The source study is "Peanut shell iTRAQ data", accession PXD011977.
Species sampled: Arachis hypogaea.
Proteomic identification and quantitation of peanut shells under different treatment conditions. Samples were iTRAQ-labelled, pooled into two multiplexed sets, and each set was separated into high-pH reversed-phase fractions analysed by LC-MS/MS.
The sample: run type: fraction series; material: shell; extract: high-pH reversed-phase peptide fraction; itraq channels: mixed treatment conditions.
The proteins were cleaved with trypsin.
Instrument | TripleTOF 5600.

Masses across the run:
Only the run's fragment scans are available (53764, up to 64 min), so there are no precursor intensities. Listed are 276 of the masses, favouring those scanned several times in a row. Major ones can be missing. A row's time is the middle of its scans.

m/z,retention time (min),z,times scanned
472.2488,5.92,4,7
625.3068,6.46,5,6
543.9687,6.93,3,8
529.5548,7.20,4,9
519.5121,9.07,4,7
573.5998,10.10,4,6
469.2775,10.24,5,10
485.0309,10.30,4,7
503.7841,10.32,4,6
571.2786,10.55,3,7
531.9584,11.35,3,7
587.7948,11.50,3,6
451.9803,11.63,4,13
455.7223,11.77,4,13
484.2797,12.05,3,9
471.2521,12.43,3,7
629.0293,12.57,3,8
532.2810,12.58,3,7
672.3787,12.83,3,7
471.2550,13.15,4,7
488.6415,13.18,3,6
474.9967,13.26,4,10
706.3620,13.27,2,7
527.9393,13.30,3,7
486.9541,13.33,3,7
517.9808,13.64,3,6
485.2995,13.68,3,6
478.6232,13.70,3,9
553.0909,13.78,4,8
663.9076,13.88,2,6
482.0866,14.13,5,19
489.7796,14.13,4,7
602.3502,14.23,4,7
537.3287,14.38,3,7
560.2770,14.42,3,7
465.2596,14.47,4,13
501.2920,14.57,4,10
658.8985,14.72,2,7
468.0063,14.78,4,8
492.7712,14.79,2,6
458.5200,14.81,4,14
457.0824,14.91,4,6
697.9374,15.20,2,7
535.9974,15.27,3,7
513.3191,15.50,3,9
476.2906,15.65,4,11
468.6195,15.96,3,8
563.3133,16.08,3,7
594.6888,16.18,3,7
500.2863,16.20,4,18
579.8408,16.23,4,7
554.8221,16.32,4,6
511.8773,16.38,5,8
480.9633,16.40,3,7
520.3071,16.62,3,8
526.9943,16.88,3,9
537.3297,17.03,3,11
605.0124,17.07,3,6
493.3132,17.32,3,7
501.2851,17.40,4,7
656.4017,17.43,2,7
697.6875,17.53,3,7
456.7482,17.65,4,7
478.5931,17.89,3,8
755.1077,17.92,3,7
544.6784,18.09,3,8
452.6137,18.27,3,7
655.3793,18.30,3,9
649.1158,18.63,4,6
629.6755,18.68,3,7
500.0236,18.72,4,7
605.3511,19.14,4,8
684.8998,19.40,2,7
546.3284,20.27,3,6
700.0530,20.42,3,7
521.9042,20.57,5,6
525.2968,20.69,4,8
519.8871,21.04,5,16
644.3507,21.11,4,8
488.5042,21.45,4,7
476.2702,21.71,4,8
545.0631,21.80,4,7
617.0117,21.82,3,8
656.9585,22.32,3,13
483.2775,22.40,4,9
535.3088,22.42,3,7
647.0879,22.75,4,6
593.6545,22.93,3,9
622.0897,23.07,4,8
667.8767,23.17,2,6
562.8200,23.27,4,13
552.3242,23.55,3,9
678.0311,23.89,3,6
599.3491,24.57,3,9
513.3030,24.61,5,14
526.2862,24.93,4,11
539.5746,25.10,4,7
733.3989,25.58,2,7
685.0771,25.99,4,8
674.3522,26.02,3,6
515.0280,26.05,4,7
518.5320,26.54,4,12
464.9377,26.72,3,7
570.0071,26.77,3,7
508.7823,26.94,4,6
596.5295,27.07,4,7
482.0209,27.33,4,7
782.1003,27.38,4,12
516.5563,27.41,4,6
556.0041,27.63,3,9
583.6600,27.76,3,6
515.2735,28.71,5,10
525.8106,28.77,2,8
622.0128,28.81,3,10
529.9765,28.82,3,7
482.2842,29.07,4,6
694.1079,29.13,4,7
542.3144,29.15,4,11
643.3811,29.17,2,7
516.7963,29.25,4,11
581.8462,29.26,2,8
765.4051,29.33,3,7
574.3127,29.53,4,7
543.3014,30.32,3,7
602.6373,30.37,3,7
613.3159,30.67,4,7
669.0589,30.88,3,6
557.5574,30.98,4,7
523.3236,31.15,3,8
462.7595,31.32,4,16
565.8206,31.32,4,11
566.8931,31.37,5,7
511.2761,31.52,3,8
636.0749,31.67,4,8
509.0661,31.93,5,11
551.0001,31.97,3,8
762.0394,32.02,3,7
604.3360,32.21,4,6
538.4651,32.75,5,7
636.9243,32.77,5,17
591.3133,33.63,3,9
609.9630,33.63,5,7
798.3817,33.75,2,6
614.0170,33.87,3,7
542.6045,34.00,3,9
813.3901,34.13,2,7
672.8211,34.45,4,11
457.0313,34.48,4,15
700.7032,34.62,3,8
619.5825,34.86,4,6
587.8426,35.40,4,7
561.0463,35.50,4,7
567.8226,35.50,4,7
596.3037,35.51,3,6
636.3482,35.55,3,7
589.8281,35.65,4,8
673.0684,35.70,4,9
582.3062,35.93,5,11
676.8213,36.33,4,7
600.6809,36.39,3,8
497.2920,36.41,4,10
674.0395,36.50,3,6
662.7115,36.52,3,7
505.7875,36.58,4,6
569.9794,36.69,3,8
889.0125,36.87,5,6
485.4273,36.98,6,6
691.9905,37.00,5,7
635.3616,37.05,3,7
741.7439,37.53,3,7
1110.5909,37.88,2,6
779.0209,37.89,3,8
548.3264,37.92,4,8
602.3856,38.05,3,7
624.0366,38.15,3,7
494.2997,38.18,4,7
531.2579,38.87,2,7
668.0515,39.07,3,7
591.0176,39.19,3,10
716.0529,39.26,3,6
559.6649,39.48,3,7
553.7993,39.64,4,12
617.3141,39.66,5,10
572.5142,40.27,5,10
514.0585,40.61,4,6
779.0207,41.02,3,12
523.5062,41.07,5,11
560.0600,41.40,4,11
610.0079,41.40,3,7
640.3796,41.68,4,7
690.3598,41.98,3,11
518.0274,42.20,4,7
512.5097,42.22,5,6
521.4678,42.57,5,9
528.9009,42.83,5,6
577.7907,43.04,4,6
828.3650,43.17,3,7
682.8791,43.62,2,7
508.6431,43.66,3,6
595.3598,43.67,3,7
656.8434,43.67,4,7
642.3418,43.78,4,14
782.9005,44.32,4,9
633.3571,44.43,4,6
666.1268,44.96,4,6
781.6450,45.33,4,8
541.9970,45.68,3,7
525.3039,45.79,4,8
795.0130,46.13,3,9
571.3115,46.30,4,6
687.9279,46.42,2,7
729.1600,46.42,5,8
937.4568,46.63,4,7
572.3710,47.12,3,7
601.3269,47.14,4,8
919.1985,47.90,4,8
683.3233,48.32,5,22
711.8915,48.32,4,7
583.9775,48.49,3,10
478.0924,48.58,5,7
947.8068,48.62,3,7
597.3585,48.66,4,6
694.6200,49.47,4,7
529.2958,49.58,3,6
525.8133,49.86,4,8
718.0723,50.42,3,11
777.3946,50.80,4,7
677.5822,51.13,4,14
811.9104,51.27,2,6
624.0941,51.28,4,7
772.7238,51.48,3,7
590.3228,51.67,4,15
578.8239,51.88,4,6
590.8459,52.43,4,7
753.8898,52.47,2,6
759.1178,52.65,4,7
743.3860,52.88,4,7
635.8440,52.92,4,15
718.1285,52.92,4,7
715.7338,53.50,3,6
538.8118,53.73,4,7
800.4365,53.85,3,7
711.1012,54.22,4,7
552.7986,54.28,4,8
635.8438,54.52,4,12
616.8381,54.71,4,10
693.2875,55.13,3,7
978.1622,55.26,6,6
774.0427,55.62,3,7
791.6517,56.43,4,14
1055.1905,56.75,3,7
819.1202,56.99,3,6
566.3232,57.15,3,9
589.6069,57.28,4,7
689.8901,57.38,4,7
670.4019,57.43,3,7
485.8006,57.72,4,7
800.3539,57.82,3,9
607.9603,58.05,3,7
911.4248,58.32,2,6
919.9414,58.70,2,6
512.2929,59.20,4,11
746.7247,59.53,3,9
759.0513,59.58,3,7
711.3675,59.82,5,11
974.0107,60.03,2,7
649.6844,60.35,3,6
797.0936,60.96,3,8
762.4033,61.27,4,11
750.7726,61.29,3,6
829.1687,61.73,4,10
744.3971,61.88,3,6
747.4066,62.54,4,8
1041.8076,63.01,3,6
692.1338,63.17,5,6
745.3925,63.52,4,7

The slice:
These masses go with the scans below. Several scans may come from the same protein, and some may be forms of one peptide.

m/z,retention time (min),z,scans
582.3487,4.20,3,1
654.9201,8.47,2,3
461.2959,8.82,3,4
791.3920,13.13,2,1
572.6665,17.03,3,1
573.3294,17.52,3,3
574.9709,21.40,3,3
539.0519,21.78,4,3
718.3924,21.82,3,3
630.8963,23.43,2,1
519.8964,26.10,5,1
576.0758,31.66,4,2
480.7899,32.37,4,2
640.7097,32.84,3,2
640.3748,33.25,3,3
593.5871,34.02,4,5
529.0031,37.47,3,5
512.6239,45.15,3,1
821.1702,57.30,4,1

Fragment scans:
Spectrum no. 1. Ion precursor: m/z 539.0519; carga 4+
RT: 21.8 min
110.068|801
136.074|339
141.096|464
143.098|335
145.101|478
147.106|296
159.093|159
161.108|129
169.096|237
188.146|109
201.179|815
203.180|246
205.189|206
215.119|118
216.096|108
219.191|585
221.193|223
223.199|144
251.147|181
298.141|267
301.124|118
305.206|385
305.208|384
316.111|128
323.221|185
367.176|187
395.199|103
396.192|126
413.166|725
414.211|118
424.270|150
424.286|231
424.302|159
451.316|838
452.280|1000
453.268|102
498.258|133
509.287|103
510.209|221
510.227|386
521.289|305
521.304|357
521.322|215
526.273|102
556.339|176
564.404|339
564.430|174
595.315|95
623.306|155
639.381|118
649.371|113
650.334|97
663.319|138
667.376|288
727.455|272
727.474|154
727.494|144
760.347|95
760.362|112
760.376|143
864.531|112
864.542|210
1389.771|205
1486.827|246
Sequence: (itraq8)-FSQPPAEDIHYIK(itraq8)
Estimated confidence: 99%
From: SAM domain-containing protein (Ahy_B10g104062, A0A444X4N2)
Peaks accounted for:
136.074  imm. Y
298.141  internal PAE
413.166  internal PAED
424.286  a1
451.316  y1
452.280  b1
521.304  b2-H2O
564.404  y2
623.306  internal PPAEDI
639.381  a3
649.371  b3-H2O
650.334  b3-NH3
667.376  b3
727.474  y3
864.531  y4
1389.771  y9
1486.827  y10

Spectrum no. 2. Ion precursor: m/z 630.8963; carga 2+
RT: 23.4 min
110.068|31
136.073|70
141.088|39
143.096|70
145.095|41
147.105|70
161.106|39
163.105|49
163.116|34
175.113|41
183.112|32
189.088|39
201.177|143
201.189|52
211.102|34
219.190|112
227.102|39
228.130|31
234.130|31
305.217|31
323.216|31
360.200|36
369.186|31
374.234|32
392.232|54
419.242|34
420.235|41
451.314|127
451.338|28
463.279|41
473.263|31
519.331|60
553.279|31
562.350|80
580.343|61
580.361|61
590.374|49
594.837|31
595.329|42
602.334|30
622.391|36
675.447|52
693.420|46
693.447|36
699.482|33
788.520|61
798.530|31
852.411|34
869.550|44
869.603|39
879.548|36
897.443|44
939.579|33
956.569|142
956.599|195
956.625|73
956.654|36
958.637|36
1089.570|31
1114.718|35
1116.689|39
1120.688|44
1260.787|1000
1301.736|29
Sequence: (itraq8)-SAVLILGAGR
Estimated confidence: 90%
From: Uncharacterized protein (Ahy_A01g001768, A0A445EPD7)
Peaks accounted for:
360.200  y4
463.279  b2
562.350  b3
622.391  prec-NH3++
675.447  b4
788.520  b5
798.530  y8
869.550  y9
958.637  b7

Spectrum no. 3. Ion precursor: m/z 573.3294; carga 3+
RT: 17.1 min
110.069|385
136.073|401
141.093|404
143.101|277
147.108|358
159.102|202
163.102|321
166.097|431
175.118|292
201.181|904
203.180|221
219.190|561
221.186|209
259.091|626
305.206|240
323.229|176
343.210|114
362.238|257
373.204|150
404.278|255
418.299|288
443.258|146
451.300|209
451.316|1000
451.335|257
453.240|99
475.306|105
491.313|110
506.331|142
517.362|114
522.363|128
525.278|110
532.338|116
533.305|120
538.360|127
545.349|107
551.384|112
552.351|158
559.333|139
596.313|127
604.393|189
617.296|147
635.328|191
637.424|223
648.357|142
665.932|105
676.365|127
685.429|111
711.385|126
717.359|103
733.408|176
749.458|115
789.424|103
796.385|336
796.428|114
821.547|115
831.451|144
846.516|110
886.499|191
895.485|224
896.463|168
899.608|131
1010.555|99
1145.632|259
Sequence: (itraq8)-M(ox)GATDVIASVK(itraq8) via the M+2 peak
Estimated confidence: 25%
Not ruled out: (itraq8)-LVSNEWYAK(itraq8) [5%]
From: Ribosomal RNA-processing protein 42 (Ahy_A10g046931, A0A445B0Y8), if the peptide is right
Fragments explained for the leading candidate:
451.316  y1
637.424  y3
796.385  b5
821.547  y5
831.451  b6-CH4SO

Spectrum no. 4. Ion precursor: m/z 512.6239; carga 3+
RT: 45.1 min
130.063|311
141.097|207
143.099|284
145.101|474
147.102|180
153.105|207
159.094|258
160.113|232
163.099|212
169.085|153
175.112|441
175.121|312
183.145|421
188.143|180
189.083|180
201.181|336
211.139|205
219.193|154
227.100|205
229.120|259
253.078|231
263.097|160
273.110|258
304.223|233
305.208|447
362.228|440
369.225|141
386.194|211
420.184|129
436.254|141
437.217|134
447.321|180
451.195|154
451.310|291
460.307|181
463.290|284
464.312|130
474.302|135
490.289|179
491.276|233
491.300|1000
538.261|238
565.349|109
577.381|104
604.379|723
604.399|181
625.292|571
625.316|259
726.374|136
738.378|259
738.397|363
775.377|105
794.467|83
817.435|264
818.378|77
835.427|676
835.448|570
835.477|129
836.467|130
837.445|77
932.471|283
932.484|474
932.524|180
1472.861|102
Sequence: (itraq8)-WLPPLSTFDR
Estimated confidence: 99%
From: Uncharacterized protein (Ahy_A01g001409, A0A445ENE9)
Peaks accounted for:
159.094  imm. W
175.121  y1
420.184  y3-NH3
437.217  y3
463.290  a1
491.300  b1
538.261  y4
604.379  b2
625.292  y5
738.378  y6
817.435  y7-H2O
835.427  y7
932.484  y8

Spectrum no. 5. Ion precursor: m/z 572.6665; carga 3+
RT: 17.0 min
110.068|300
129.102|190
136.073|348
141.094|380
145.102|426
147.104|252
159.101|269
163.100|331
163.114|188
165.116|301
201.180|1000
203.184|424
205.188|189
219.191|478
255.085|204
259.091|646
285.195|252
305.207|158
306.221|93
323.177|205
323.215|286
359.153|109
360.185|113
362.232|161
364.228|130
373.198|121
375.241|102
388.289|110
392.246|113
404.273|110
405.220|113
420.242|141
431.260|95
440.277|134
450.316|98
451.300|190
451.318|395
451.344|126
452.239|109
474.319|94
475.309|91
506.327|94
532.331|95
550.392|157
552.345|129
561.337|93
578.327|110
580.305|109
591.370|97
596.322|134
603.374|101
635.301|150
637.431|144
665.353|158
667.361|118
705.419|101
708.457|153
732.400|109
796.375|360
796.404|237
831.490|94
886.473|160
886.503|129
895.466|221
Sequence: (itraq8)-M(ox)GATDVIASVK(itraq8)
Estimated confidence: 90%
From: Ribosomal RNA-processing protein 42 (Ahy_A10g046931, A0A445B0Y8)
Peaks accounted for:
451.318  y1
452.239  b1
550.392  y2
580.305  b3
637.431  y3
708.457  y4
796.375  b5
895.466  b6

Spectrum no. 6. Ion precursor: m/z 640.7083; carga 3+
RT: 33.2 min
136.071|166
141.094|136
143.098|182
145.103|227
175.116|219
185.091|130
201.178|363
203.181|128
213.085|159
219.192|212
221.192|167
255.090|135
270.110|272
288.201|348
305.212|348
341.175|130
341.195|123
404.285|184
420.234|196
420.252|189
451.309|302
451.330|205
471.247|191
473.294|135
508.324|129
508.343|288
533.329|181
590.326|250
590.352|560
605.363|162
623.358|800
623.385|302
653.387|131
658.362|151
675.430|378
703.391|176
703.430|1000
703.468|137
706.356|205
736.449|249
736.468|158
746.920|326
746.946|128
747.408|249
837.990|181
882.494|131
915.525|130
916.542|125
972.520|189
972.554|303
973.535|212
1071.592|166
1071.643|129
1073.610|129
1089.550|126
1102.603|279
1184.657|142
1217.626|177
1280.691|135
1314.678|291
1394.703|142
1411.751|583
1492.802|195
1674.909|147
Sequence: (itraq8)-DIGIPDGVLIN(deam)GK(itraq8)
Estimated confidence: 50%
Not ruled out: (itraq8)-DLGIPDGVLIN(deam)GK(itraq8) [50%]
From: Monocopper oxidase-like protein (DS421_19g635440, A0A6B9V291)
Fragments explained for the leading candidate:
270.110  internal PDG
305.212  intact tag
420.234  b1
508.343  y2
533.329  b2
590.352  b3
623.358  y3
675.430  a4
703.430  b4
736.449  y4
915.525  b6
972.520  b7
1071.592  b8

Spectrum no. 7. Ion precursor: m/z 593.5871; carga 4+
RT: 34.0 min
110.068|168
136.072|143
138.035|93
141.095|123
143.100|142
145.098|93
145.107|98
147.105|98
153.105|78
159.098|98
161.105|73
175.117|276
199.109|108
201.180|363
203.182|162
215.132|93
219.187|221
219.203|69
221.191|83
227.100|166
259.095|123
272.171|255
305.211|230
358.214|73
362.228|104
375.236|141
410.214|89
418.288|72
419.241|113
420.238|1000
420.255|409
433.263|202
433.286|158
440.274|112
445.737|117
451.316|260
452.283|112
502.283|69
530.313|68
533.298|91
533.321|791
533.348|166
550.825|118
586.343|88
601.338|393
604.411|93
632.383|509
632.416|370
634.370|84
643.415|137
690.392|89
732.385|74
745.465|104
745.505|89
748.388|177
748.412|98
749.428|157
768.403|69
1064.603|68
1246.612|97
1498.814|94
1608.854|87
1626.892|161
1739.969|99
Sequence: (itraq8)-DIVIEETSK(itraq8)FPELSR
Estimated confidence: 99%
From: Sucrose-phosphatase (Ahy_A02g005746, A0A445E7P4)
Peaks accounted for:
175.117  y1
305.211  intact tag
358.214  y3-NH3
375.236  y3
420.238  b1
533.321  b2
601.338  y5
632.383  b3
634.370  y8++
745.465  b4
748.388  y6
749.428  y10++
1608.854  y11-H2O
1626.892  y11
1739.969  y12

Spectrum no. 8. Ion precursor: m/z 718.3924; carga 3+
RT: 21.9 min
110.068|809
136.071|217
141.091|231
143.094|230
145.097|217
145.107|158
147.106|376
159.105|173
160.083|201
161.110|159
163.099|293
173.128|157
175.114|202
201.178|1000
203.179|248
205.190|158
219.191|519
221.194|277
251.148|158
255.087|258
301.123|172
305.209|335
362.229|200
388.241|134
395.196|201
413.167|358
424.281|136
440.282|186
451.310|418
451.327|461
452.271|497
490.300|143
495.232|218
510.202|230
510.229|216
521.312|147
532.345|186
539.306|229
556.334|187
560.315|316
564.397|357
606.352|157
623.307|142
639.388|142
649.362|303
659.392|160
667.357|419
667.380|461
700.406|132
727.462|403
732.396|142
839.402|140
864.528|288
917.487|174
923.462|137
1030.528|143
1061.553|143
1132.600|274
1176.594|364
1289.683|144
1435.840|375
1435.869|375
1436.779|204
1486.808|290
The same neutral mass as scan 1, at another charge and at about the same time. The peaks in common include scan 1's b3, y1, y2, y3, y4 and y10.
Sequence: (itraq8)-FSQPPAEDIHYIK(itraq8)
Estimated confidence: 99%
From: SAM domain-containing protein (Ahy_B10g104062, A0A444X4N2)
Peaks accounted for:
305.209  intact tag
413.167  internal PAED
424.281  a1
451.310  y1
521.312  b2-H2O
539.306  b2
564.397  y2
639.388  a3
649.362  b3-H2O
667.380  b3
727.462  y3
864.528  y4
1061.553  b7
1176.594  b8
1289.683  b9
1486.808  y10

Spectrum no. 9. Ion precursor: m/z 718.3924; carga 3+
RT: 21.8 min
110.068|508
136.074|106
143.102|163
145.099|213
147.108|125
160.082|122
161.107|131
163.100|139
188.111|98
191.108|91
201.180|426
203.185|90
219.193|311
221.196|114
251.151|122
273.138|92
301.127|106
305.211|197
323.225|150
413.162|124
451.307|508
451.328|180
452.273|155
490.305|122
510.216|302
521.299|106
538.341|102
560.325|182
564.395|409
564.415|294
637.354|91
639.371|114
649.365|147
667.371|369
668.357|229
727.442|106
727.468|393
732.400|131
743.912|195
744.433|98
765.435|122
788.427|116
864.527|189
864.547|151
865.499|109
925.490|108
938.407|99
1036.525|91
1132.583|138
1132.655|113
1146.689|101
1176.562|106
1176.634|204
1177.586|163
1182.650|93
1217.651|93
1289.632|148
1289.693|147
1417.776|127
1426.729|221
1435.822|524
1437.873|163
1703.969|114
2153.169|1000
Same precursor as scan 8 and at about the same time. The peaks in common include that scan's b3, b9, y2, y3 and y4.
Sequence: (itraq8)-FSQPPAEDIHYIK(itraq8)
Estimated confidence: 99%
From: SAM domain-containing protein (Ahy_B10g104062, A0A444X4N2)
Peaks accounted for:
136.074  imm. Y
305.211  intact tag
452.273  b1
510.216  internal PPAED
521.299  b2-H2O
564.395  y2
639.371  a3
649.365  b3-H2O
667.371  b3
727.468  y3
743.912  y10++
864.527  y4
1176.562  b8
1289.693  b9
1426.729  b10
2153.169  prec

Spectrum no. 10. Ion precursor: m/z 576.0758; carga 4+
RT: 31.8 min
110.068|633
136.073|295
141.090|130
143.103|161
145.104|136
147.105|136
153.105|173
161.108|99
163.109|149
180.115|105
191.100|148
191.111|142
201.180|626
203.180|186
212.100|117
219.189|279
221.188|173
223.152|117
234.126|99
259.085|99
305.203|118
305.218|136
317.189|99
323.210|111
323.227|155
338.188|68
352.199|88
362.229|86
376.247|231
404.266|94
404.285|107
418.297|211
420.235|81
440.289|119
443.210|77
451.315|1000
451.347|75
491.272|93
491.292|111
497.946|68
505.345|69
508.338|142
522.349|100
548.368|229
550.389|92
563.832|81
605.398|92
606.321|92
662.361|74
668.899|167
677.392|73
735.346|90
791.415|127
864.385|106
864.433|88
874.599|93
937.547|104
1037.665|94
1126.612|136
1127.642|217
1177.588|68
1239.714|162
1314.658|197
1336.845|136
Sequence: (itraq8)-ADDEEVTIHIPNLVK(itraq8)
Estimated confidence: 99%
From: Alpha/beta hydrolase fold-3 domain-containing protein (Ahy_A05g025007, A0A445D7E7)
Peaks accounted for:
376.247  b1
451.315  y1
491.272  b2
550.389  y2
735.346  b4
864.385  b5
1177.588  b8
1314.658  b9

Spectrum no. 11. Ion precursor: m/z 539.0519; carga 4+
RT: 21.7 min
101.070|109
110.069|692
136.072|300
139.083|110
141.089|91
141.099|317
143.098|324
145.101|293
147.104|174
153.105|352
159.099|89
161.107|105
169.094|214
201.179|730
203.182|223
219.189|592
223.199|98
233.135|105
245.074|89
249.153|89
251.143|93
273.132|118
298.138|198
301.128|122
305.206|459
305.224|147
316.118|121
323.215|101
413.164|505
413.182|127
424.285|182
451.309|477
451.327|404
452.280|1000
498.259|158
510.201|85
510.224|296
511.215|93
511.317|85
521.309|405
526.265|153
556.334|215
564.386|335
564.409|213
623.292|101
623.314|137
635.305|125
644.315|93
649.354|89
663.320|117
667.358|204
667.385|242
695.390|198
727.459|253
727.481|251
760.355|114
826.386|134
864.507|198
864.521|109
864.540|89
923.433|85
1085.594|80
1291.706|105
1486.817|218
The same precursor as scan 1 and at about the same time. Recurring here: that scan's b1, y1, y2, y3, y4 and y10.
Sequence: (itraq8)-FSQPPAEDIHYIK(itraq8)
Estimated confidence: 99%
From: SAM domain-containing protein (Ahy_B10g104062, A0A444X4N2)
Peaks accounted for:
101.070  imm. Q
110.069  imm. H
298.138  internal PAE
413.164  internal PAED
424.285  a1
451.327  y1
452.280  b1
511.317  a2
521.309  b2-H2O
564.409  y2
649.354  b3-H2O
695.390  y9++
727.459  y3
864.521  y4
1486.817  y10

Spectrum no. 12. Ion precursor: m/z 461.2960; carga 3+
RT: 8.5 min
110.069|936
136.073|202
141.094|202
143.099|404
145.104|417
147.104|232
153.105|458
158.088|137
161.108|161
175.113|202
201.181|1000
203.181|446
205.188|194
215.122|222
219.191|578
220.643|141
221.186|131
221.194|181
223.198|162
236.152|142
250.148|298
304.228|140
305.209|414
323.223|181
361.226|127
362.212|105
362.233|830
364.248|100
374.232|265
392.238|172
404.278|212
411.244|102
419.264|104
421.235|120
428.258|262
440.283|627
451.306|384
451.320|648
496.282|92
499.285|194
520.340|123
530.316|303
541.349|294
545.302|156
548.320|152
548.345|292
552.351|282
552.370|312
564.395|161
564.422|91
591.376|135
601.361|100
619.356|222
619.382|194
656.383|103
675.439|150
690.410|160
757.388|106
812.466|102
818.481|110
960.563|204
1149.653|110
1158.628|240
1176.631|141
Sequence: unidentified

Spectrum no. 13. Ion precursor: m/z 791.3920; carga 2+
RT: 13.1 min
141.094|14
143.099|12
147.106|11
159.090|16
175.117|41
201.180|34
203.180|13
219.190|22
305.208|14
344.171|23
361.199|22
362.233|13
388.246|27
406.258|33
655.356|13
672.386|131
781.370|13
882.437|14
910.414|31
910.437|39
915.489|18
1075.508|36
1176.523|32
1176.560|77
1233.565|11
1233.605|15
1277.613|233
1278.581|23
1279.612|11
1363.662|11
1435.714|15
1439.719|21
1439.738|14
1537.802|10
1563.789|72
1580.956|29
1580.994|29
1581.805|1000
Sequence: (itraq8)-TTC(cam)NEPTIWR
Estimated confidence: 99%
From: Uncharacterized protein (Ahy_A05g023646, A0A445D4P4)
Peaks accounted for:
159.090  imm. W
175.117  y1
344.171  y2-NH3
361.199  y2
406.258  b1
655.356  y5-NH3
672.386  y5
781.370  b4
910.414  b5
1075.508  y8
1176.560  y9
1581.805  prec

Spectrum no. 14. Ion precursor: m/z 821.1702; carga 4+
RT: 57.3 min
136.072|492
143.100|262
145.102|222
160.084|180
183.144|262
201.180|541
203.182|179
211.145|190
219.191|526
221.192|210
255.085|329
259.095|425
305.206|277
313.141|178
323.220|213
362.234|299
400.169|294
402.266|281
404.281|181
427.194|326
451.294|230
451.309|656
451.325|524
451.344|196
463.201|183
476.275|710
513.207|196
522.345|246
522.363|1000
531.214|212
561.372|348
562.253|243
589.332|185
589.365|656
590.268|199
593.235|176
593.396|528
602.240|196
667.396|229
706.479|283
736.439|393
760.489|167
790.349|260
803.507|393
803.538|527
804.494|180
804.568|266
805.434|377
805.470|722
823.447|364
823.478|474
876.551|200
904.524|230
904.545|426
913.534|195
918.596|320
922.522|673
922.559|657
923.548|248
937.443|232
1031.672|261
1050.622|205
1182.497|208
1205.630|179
Sequence: (itraq8)-GNIFSVPSNQYAEFNMFLDPLAAK(itraq8)
Estimated confidence: 90%
From: Inosine/uridine-preferring nucleoside hydrolase domain-containing protein (Ahy_B01g055782, A0A445AX82)
Peaks accounted for:
362.234  b1
402.266  y5++
427.194  internal PSNQ
451.325  y1
476.275  b2
522.363  y2
561.372  a3
589.365  b3
593.396  y3
706.479  y4
736.439  b4
803.538  y5
823.447  b5
904.524  b6-H2O
922.522  b6

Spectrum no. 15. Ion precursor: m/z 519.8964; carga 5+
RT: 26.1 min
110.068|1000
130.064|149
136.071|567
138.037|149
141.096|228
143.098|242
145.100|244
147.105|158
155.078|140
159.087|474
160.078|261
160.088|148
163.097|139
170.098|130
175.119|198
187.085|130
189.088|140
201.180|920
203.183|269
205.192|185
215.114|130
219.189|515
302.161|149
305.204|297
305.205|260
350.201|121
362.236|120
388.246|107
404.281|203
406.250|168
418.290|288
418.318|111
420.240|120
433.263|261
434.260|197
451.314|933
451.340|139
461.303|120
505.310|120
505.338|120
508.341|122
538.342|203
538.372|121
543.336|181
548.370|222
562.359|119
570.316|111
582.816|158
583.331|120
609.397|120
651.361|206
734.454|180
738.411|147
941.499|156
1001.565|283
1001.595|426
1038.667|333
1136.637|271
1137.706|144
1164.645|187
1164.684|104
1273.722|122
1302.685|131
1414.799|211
Sequence: (itraq8)-RVTWPGYHIITSAAEASK(itraq8)
Estimated confidence: 90%
From: Pectinesterase (Ahy_A05g025042, A0A445D7V0)
Peaks accounted for:
110.068  imm. H
451.314  y1
538.342  y2
582.816  b7++
609.397  y3
651.361  b8++
1001.595  b6
1164.645  b7
1414.799  b9

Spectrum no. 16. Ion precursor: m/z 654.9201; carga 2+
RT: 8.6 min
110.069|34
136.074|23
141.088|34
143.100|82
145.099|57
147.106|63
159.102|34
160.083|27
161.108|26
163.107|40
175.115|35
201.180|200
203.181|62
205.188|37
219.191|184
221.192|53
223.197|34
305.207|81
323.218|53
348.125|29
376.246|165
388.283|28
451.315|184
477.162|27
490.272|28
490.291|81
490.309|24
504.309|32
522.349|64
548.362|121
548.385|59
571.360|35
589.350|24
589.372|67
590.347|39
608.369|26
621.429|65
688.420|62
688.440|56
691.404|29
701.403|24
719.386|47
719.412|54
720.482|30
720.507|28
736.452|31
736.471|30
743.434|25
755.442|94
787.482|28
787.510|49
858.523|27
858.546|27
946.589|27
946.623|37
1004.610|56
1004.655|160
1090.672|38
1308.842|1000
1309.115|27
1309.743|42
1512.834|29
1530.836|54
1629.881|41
Sequence: (itraq8)-ANVVVAK(itraq8)
Estimated confidence: 99%
From: Pectinesterase (Ahy_A05g025042, A0A445D7V0)
Peaks accounted for:
376.246  b1
451.315  y1
490.291  b2
522.349  y2
571.360  b3-H2O
589.372  b3
621.429  y3
688.420  b4
720.482  y4
787.510  b5
858.546  b6
1308.842  prec

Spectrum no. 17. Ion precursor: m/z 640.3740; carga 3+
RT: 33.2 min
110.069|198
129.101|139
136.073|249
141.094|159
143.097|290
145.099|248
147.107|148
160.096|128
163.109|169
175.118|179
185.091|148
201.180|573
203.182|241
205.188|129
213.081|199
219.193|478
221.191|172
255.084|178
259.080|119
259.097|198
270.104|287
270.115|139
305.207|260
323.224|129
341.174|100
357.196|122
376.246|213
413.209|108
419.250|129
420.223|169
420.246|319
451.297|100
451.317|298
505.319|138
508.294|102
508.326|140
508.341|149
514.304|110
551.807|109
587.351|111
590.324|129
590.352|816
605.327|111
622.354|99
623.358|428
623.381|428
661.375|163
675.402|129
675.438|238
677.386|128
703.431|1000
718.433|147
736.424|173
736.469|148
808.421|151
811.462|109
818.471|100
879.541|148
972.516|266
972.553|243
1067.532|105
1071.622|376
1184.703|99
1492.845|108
Sequence: (itraq8)-DLGIPDGVLINGK(itraq8)
Estimated confidence: 90%
Not ruled out: (itraq8)-DIGIPDGVLINGK(itraq8) [10%]
From: Monocopper oxidase-like protein (DS421_19g635440, A0A6B9V291)
Fragments explained for the leading candidate:
420.246  b1
451.317  y1
505.319  a2
508.341  y2
590.352  b3
675.438  a4
703.431  b4
718.433  y4-NH3
972.516  b7
1184.703  b9

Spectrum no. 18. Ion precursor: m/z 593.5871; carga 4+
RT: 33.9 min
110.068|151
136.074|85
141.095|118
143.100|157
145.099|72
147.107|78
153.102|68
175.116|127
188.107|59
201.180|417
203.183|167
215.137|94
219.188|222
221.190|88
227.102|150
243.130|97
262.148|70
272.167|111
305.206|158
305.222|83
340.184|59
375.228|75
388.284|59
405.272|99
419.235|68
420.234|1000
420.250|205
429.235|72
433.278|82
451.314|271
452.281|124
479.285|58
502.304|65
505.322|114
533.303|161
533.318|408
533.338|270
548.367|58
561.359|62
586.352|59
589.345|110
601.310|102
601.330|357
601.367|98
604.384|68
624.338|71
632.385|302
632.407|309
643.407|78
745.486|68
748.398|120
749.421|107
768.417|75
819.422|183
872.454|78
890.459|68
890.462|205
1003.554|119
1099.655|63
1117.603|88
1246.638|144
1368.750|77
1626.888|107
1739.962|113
The same precursor as scan 7 and at about the same time. Recurring here: that scan's b3, y1, y3, y5, y6, y10++, y11 and y12.
Sequence: (itraq8)-DIVIEETSK(itraq8)FPELSR
Estimated confidence: 99%
From: Sucrose-phosphatase (Ahy_A02g005746, A0A445E7P4)
Peaks accounted for:
175.116  y1
262.148  y2
340.184  internal PEL
375.228  y3
420.234  b1
505.322  a2
533.318  b2
601.330  y5
604.384  a3
632.385  b3
745.486  b4
748.398  y6
749.421  y10++
1003.554  b6
1368.750  y9
1626.888  y11
1739.962  y12

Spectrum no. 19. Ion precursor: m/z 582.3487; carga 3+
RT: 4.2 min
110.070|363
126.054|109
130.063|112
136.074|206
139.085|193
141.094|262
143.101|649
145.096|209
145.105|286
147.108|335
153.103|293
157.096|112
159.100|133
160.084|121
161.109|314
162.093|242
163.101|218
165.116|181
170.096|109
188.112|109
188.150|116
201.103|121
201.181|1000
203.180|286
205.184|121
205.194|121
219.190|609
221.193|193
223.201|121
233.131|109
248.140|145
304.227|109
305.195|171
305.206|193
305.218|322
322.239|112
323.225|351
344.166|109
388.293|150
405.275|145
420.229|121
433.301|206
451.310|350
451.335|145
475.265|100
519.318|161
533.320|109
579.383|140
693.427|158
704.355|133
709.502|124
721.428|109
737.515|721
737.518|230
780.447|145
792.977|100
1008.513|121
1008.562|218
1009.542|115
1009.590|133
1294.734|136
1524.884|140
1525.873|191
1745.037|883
Sequence: (itraq8)-K(itraq8)PMSNQK(itraq8)
Estimated confidence: 90%
From: Pectinesterase (Ahy_A05g025042, A0A445D7V0)
Peaks accounted for:
451.310  y1
579.383  y2
693.427  y3
737.515  b1
780.447  y4
1008.562  y6
1294.734  b6

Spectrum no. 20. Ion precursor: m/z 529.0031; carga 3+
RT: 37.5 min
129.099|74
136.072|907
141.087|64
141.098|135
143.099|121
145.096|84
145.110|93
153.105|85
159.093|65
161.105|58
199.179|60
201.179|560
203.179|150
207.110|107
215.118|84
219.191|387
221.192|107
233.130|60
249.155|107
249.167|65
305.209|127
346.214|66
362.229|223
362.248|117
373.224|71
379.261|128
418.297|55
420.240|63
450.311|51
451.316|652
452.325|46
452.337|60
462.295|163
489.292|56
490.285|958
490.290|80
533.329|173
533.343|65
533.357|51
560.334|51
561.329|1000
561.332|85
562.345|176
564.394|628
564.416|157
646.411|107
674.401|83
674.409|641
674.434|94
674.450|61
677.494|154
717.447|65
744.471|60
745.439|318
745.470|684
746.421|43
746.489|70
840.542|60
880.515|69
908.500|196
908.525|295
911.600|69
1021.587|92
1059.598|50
Sequence: (itraq8)-GQALAYLLK(itraq8)
Estimated confidence: 99%
From: Sucrose-phosphatase (Ahy_A02g005746, A0A445E7P4)
Peaks accounted for:
136.072  imm. Y
305.209  intact tag
362.229  b1
451.316  y1
462.295  a2
490.290  b2
533.329  a3
561.329  b3
564.394  y2
646.411  a4
674.409  b4
677.494  y3
717.447  a5
745.439  b5
840.542  y4
880.515  a6
908.525  b6
911.600  y5
1021.587  b7

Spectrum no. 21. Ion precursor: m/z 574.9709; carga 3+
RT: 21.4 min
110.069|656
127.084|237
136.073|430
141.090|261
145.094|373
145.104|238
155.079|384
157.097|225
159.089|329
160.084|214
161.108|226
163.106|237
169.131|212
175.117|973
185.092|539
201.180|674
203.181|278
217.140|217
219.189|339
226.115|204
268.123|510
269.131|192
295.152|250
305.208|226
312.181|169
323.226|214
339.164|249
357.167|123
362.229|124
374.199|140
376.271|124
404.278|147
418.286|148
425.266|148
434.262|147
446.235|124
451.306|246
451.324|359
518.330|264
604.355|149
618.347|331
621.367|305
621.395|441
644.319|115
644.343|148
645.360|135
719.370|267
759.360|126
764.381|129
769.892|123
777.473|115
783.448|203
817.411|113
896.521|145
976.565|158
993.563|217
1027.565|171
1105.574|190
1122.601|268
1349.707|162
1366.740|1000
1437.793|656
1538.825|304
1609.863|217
Sequence: (ac)-AATAMLESERPVIHR
Estimated confidence: 99%
From: Uncharacterized protein (Ahy_A01g001409, A0A445ENE9)
Peaks accounted for:
110.069  imm. H
157.097  a2
175.117  y1
185.092  b2
295.152  y2-NH3
312.181  y2
339.164  b4-H2O
425.266  y3
604.355  y5-NH3
618.347  y10++
621.395  y5
777.473  y6
993.563  y8
1105.574  y9-NH3
1122.601  y9
1349.707  y11-NH3
1366.740  y11
1437.793  y12
1538.825  y13
1609.863  y14

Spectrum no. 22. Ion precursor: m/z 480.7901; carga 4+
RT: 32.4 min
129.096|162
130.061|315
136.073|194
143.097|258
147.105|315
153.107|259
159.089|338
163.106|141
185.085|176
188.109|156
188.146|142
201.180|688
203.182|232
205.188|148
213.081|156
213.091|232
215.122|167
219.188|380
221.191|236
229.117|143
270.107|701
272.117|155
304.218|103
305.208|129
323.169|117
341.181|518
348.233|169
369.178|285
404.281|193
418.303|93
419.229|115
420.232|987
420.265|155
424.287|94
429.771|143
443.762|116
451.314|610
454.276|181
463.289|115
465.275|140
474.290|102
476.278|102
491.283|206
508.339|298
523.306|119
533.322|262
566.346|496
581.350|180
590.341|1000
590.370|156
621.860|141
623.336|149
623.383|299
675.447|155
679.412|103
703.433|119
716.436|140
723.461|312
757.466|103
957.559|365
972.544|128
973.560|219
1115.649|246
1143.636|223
Sequence: (itraq8)-DIGIPDGVLINGK(itraq8) via the M+1 peak
Estimated confidence: 40%
Not ruled out: (itraq8)-DLGIPDGVLINGK(itraq8) via the M+1 peak [40%]; (itraq8)-DIGIPDGVLIN(deam)GK(itraq8) [15%]
From: Monocopper oxidase-like protein (DS421_19g635440, A0A6B9V291)
Fragments explained for the leading candidate:
270.107  internal PDG
369.178  internal PDGV
420.232  b1
451.314  y1
476.278  prec-NH3++++
508.339  y2
533.322  b2
590.341  b3
703.433  b4
972.544  b7

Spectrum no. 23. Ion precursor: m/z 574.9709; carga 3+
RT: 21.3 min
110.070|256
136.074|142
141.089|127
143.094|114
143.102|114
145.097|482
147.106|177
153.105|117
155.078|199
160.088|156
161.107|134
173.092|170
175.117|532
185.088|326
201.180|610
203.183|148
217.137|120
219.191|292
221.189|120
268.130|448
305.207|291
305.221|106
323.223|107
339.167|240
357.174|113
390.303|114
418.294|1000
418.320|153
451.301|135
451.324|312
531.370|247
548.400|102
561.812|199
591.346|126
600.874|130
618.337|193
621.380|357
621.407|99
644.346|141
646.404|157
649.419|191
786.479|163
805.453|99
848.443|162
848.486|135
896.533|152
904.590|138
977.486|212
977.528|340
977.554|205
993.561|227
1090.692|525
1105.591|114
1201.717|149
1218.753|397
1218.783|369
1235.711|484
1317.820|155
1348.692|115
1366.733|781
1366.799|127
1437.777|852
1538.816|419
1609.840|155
Same precursor as scan 21 and at about the same time. Recurring here: scan 21's y1, y5, y8, y10++, y11, y12, y13 and y14.
Sequence: (ac)-AATAMLESERPVIHR
Estimated confidence: 99%
From: Uncharacterized protein (Ahy_A01g001409, A0A445ENE9)
Peaks accounted for:
110.070  imm. H
175.117  y1
268.130  b3-H2O
339.167  b4-H2O
357.174  b4
561.812  y9++
618.337  y10++
621.380  y5
993.561  y8
1105.591  y9-NH3
1348.692  y11-H2O
1366.733  y11
1437.777  y12
1538.816  y13
1609.840  y14

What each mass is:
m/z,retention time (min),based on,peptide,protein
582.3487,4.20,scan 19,(itraq8)-K(itraq8)PMSNQK(itraq8),Pectinesterase (A0A445D7V0)
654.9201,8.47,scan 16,(itraq8)-ANVVVAK(itraq8),Pectinesterase (A0A445D7V0)
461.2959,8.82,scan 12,not assigned,-
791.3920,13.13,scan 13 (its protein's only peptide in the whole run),(itraq8)-TTC(cam)NEPTIWR,Uncharacterized protein (A0A445D4P4) (rests on one peptide)
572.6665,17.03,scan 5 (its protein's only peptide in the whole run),(itraq8)-M(ox)GATDVIASVK(itraq8),Ribosomal RNA-processing protein 42 (A0A445B0Y8) (rests on one peptide)
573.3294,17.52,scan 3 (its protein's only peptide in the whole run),(itraq8)-M(ox)GATDVIASVK(itraq8) via the M+2 peak (only a guess),"Ribosomal RNA-processing protein 42 (A0A445B0Y8), if the peptide is right (rests on one peptide)"
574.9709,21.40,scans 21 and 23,(ac)-AATAMLESERPVIHR,Uncharacterized protein (A0A445ENE9)
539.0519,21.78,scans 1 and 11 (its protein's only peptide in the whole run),(itraq8)-FSQPPAEDIHYIK(itraq8),SAM domain-containing protein (A0A444X4N2) (rests on one peptide)
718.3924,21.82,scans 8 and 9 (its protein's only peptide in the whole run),(itraq8)-FSQPPAEDIHYIK(itraq8),SAM domain-containing protein (A0A444X4N2) (rests on one peptide)
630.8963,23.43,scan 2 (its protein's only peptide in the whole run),(itraq8)-SAVLILGAGR,Uncharacterized protein (A0A445EPD7) (rests on one peptide)
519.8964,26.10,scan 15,(itraq8)-RVTWPGYHIITSAAEASK(itraq8),Pectinesterase (A0A445D7V0)
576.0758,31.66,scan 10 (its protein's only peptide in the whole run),(itraq8)-ADDEEVTIHIPNLVK(itraq8),Alpha/beta hydrolase fold-3 domain-containing protein (A0A445D7E7) (rests on one peptide)
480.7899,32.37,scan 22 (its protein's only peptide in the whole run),(itraq8)-DIGIPDGVLINGK(itraq8) via the M+1 peak (I or L uncertain),Monocopper oxidase-like protein (A0A6B9V291) (rests on one peptide)
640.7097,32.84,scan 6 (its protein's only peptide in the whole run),(itraq8)-DIGIPDGVLIN(deam)GK(itraq8) (I or L uncertain),Monocopper oxidase-like protein (A0A6B9V291) (rests on one peptide)
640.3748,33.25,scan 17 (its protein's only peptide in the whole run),(itraq8)-DLGIPDGVLINGK(itraq8),Monocopper oxidase-like protein (A0A6B9V291) (rests on one peptide)
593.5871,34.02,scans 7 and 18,(itraq8)-DIVIEETSK(itraq8)FPELSR,Sucrose-phosphatase (A0A445E7P4)
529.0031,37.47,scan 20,(itraq8)-GQALAYLLK(itraq8),Sucrose-phosphatase (A0A445E7P4)
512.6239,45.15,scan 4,(itraq8)-WLPPLSTFDR,Uncharacterized protein (A0A445ENE9)
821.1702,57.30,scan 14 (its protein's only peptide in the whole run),(itraq8)-GNIFSVPSNQYAEFNMFLDPLAAK(itraq8),Inosine/uridine-preferring nucleoside hydrolase domain-containing protein (A0A445AX82) (rests on one peptide)

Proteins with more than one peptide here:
- Scans 4, 21 and 23: 2 peptides of Uncharacterized protein (Ahy_A01g001409, A0A445ENE9). These scans cover residues 2-16 and 28-37 of its 237 residues.
- Scans 6, 17 and 22: 2 peptides of Monocopper oxidase-like protein (DS421_19g635440, A0A6B9V291). These scans cover residues 180-192 of its 585 residues.
- Scans 7, 18 and 20: 2 peptides of Sucrose-phosphatase (Ahy_A02g005746, A0A445E7P4). These scans cover residues 105-119 and 177-185 of its 255 residues.
- Scans 15, 16 and 19: 3 peptides of Pectinesterase (Ahy_A05g025042, A0A445D7V0). These scans cover residues 239-245, 408-414 and 512-529 of its 553 residues.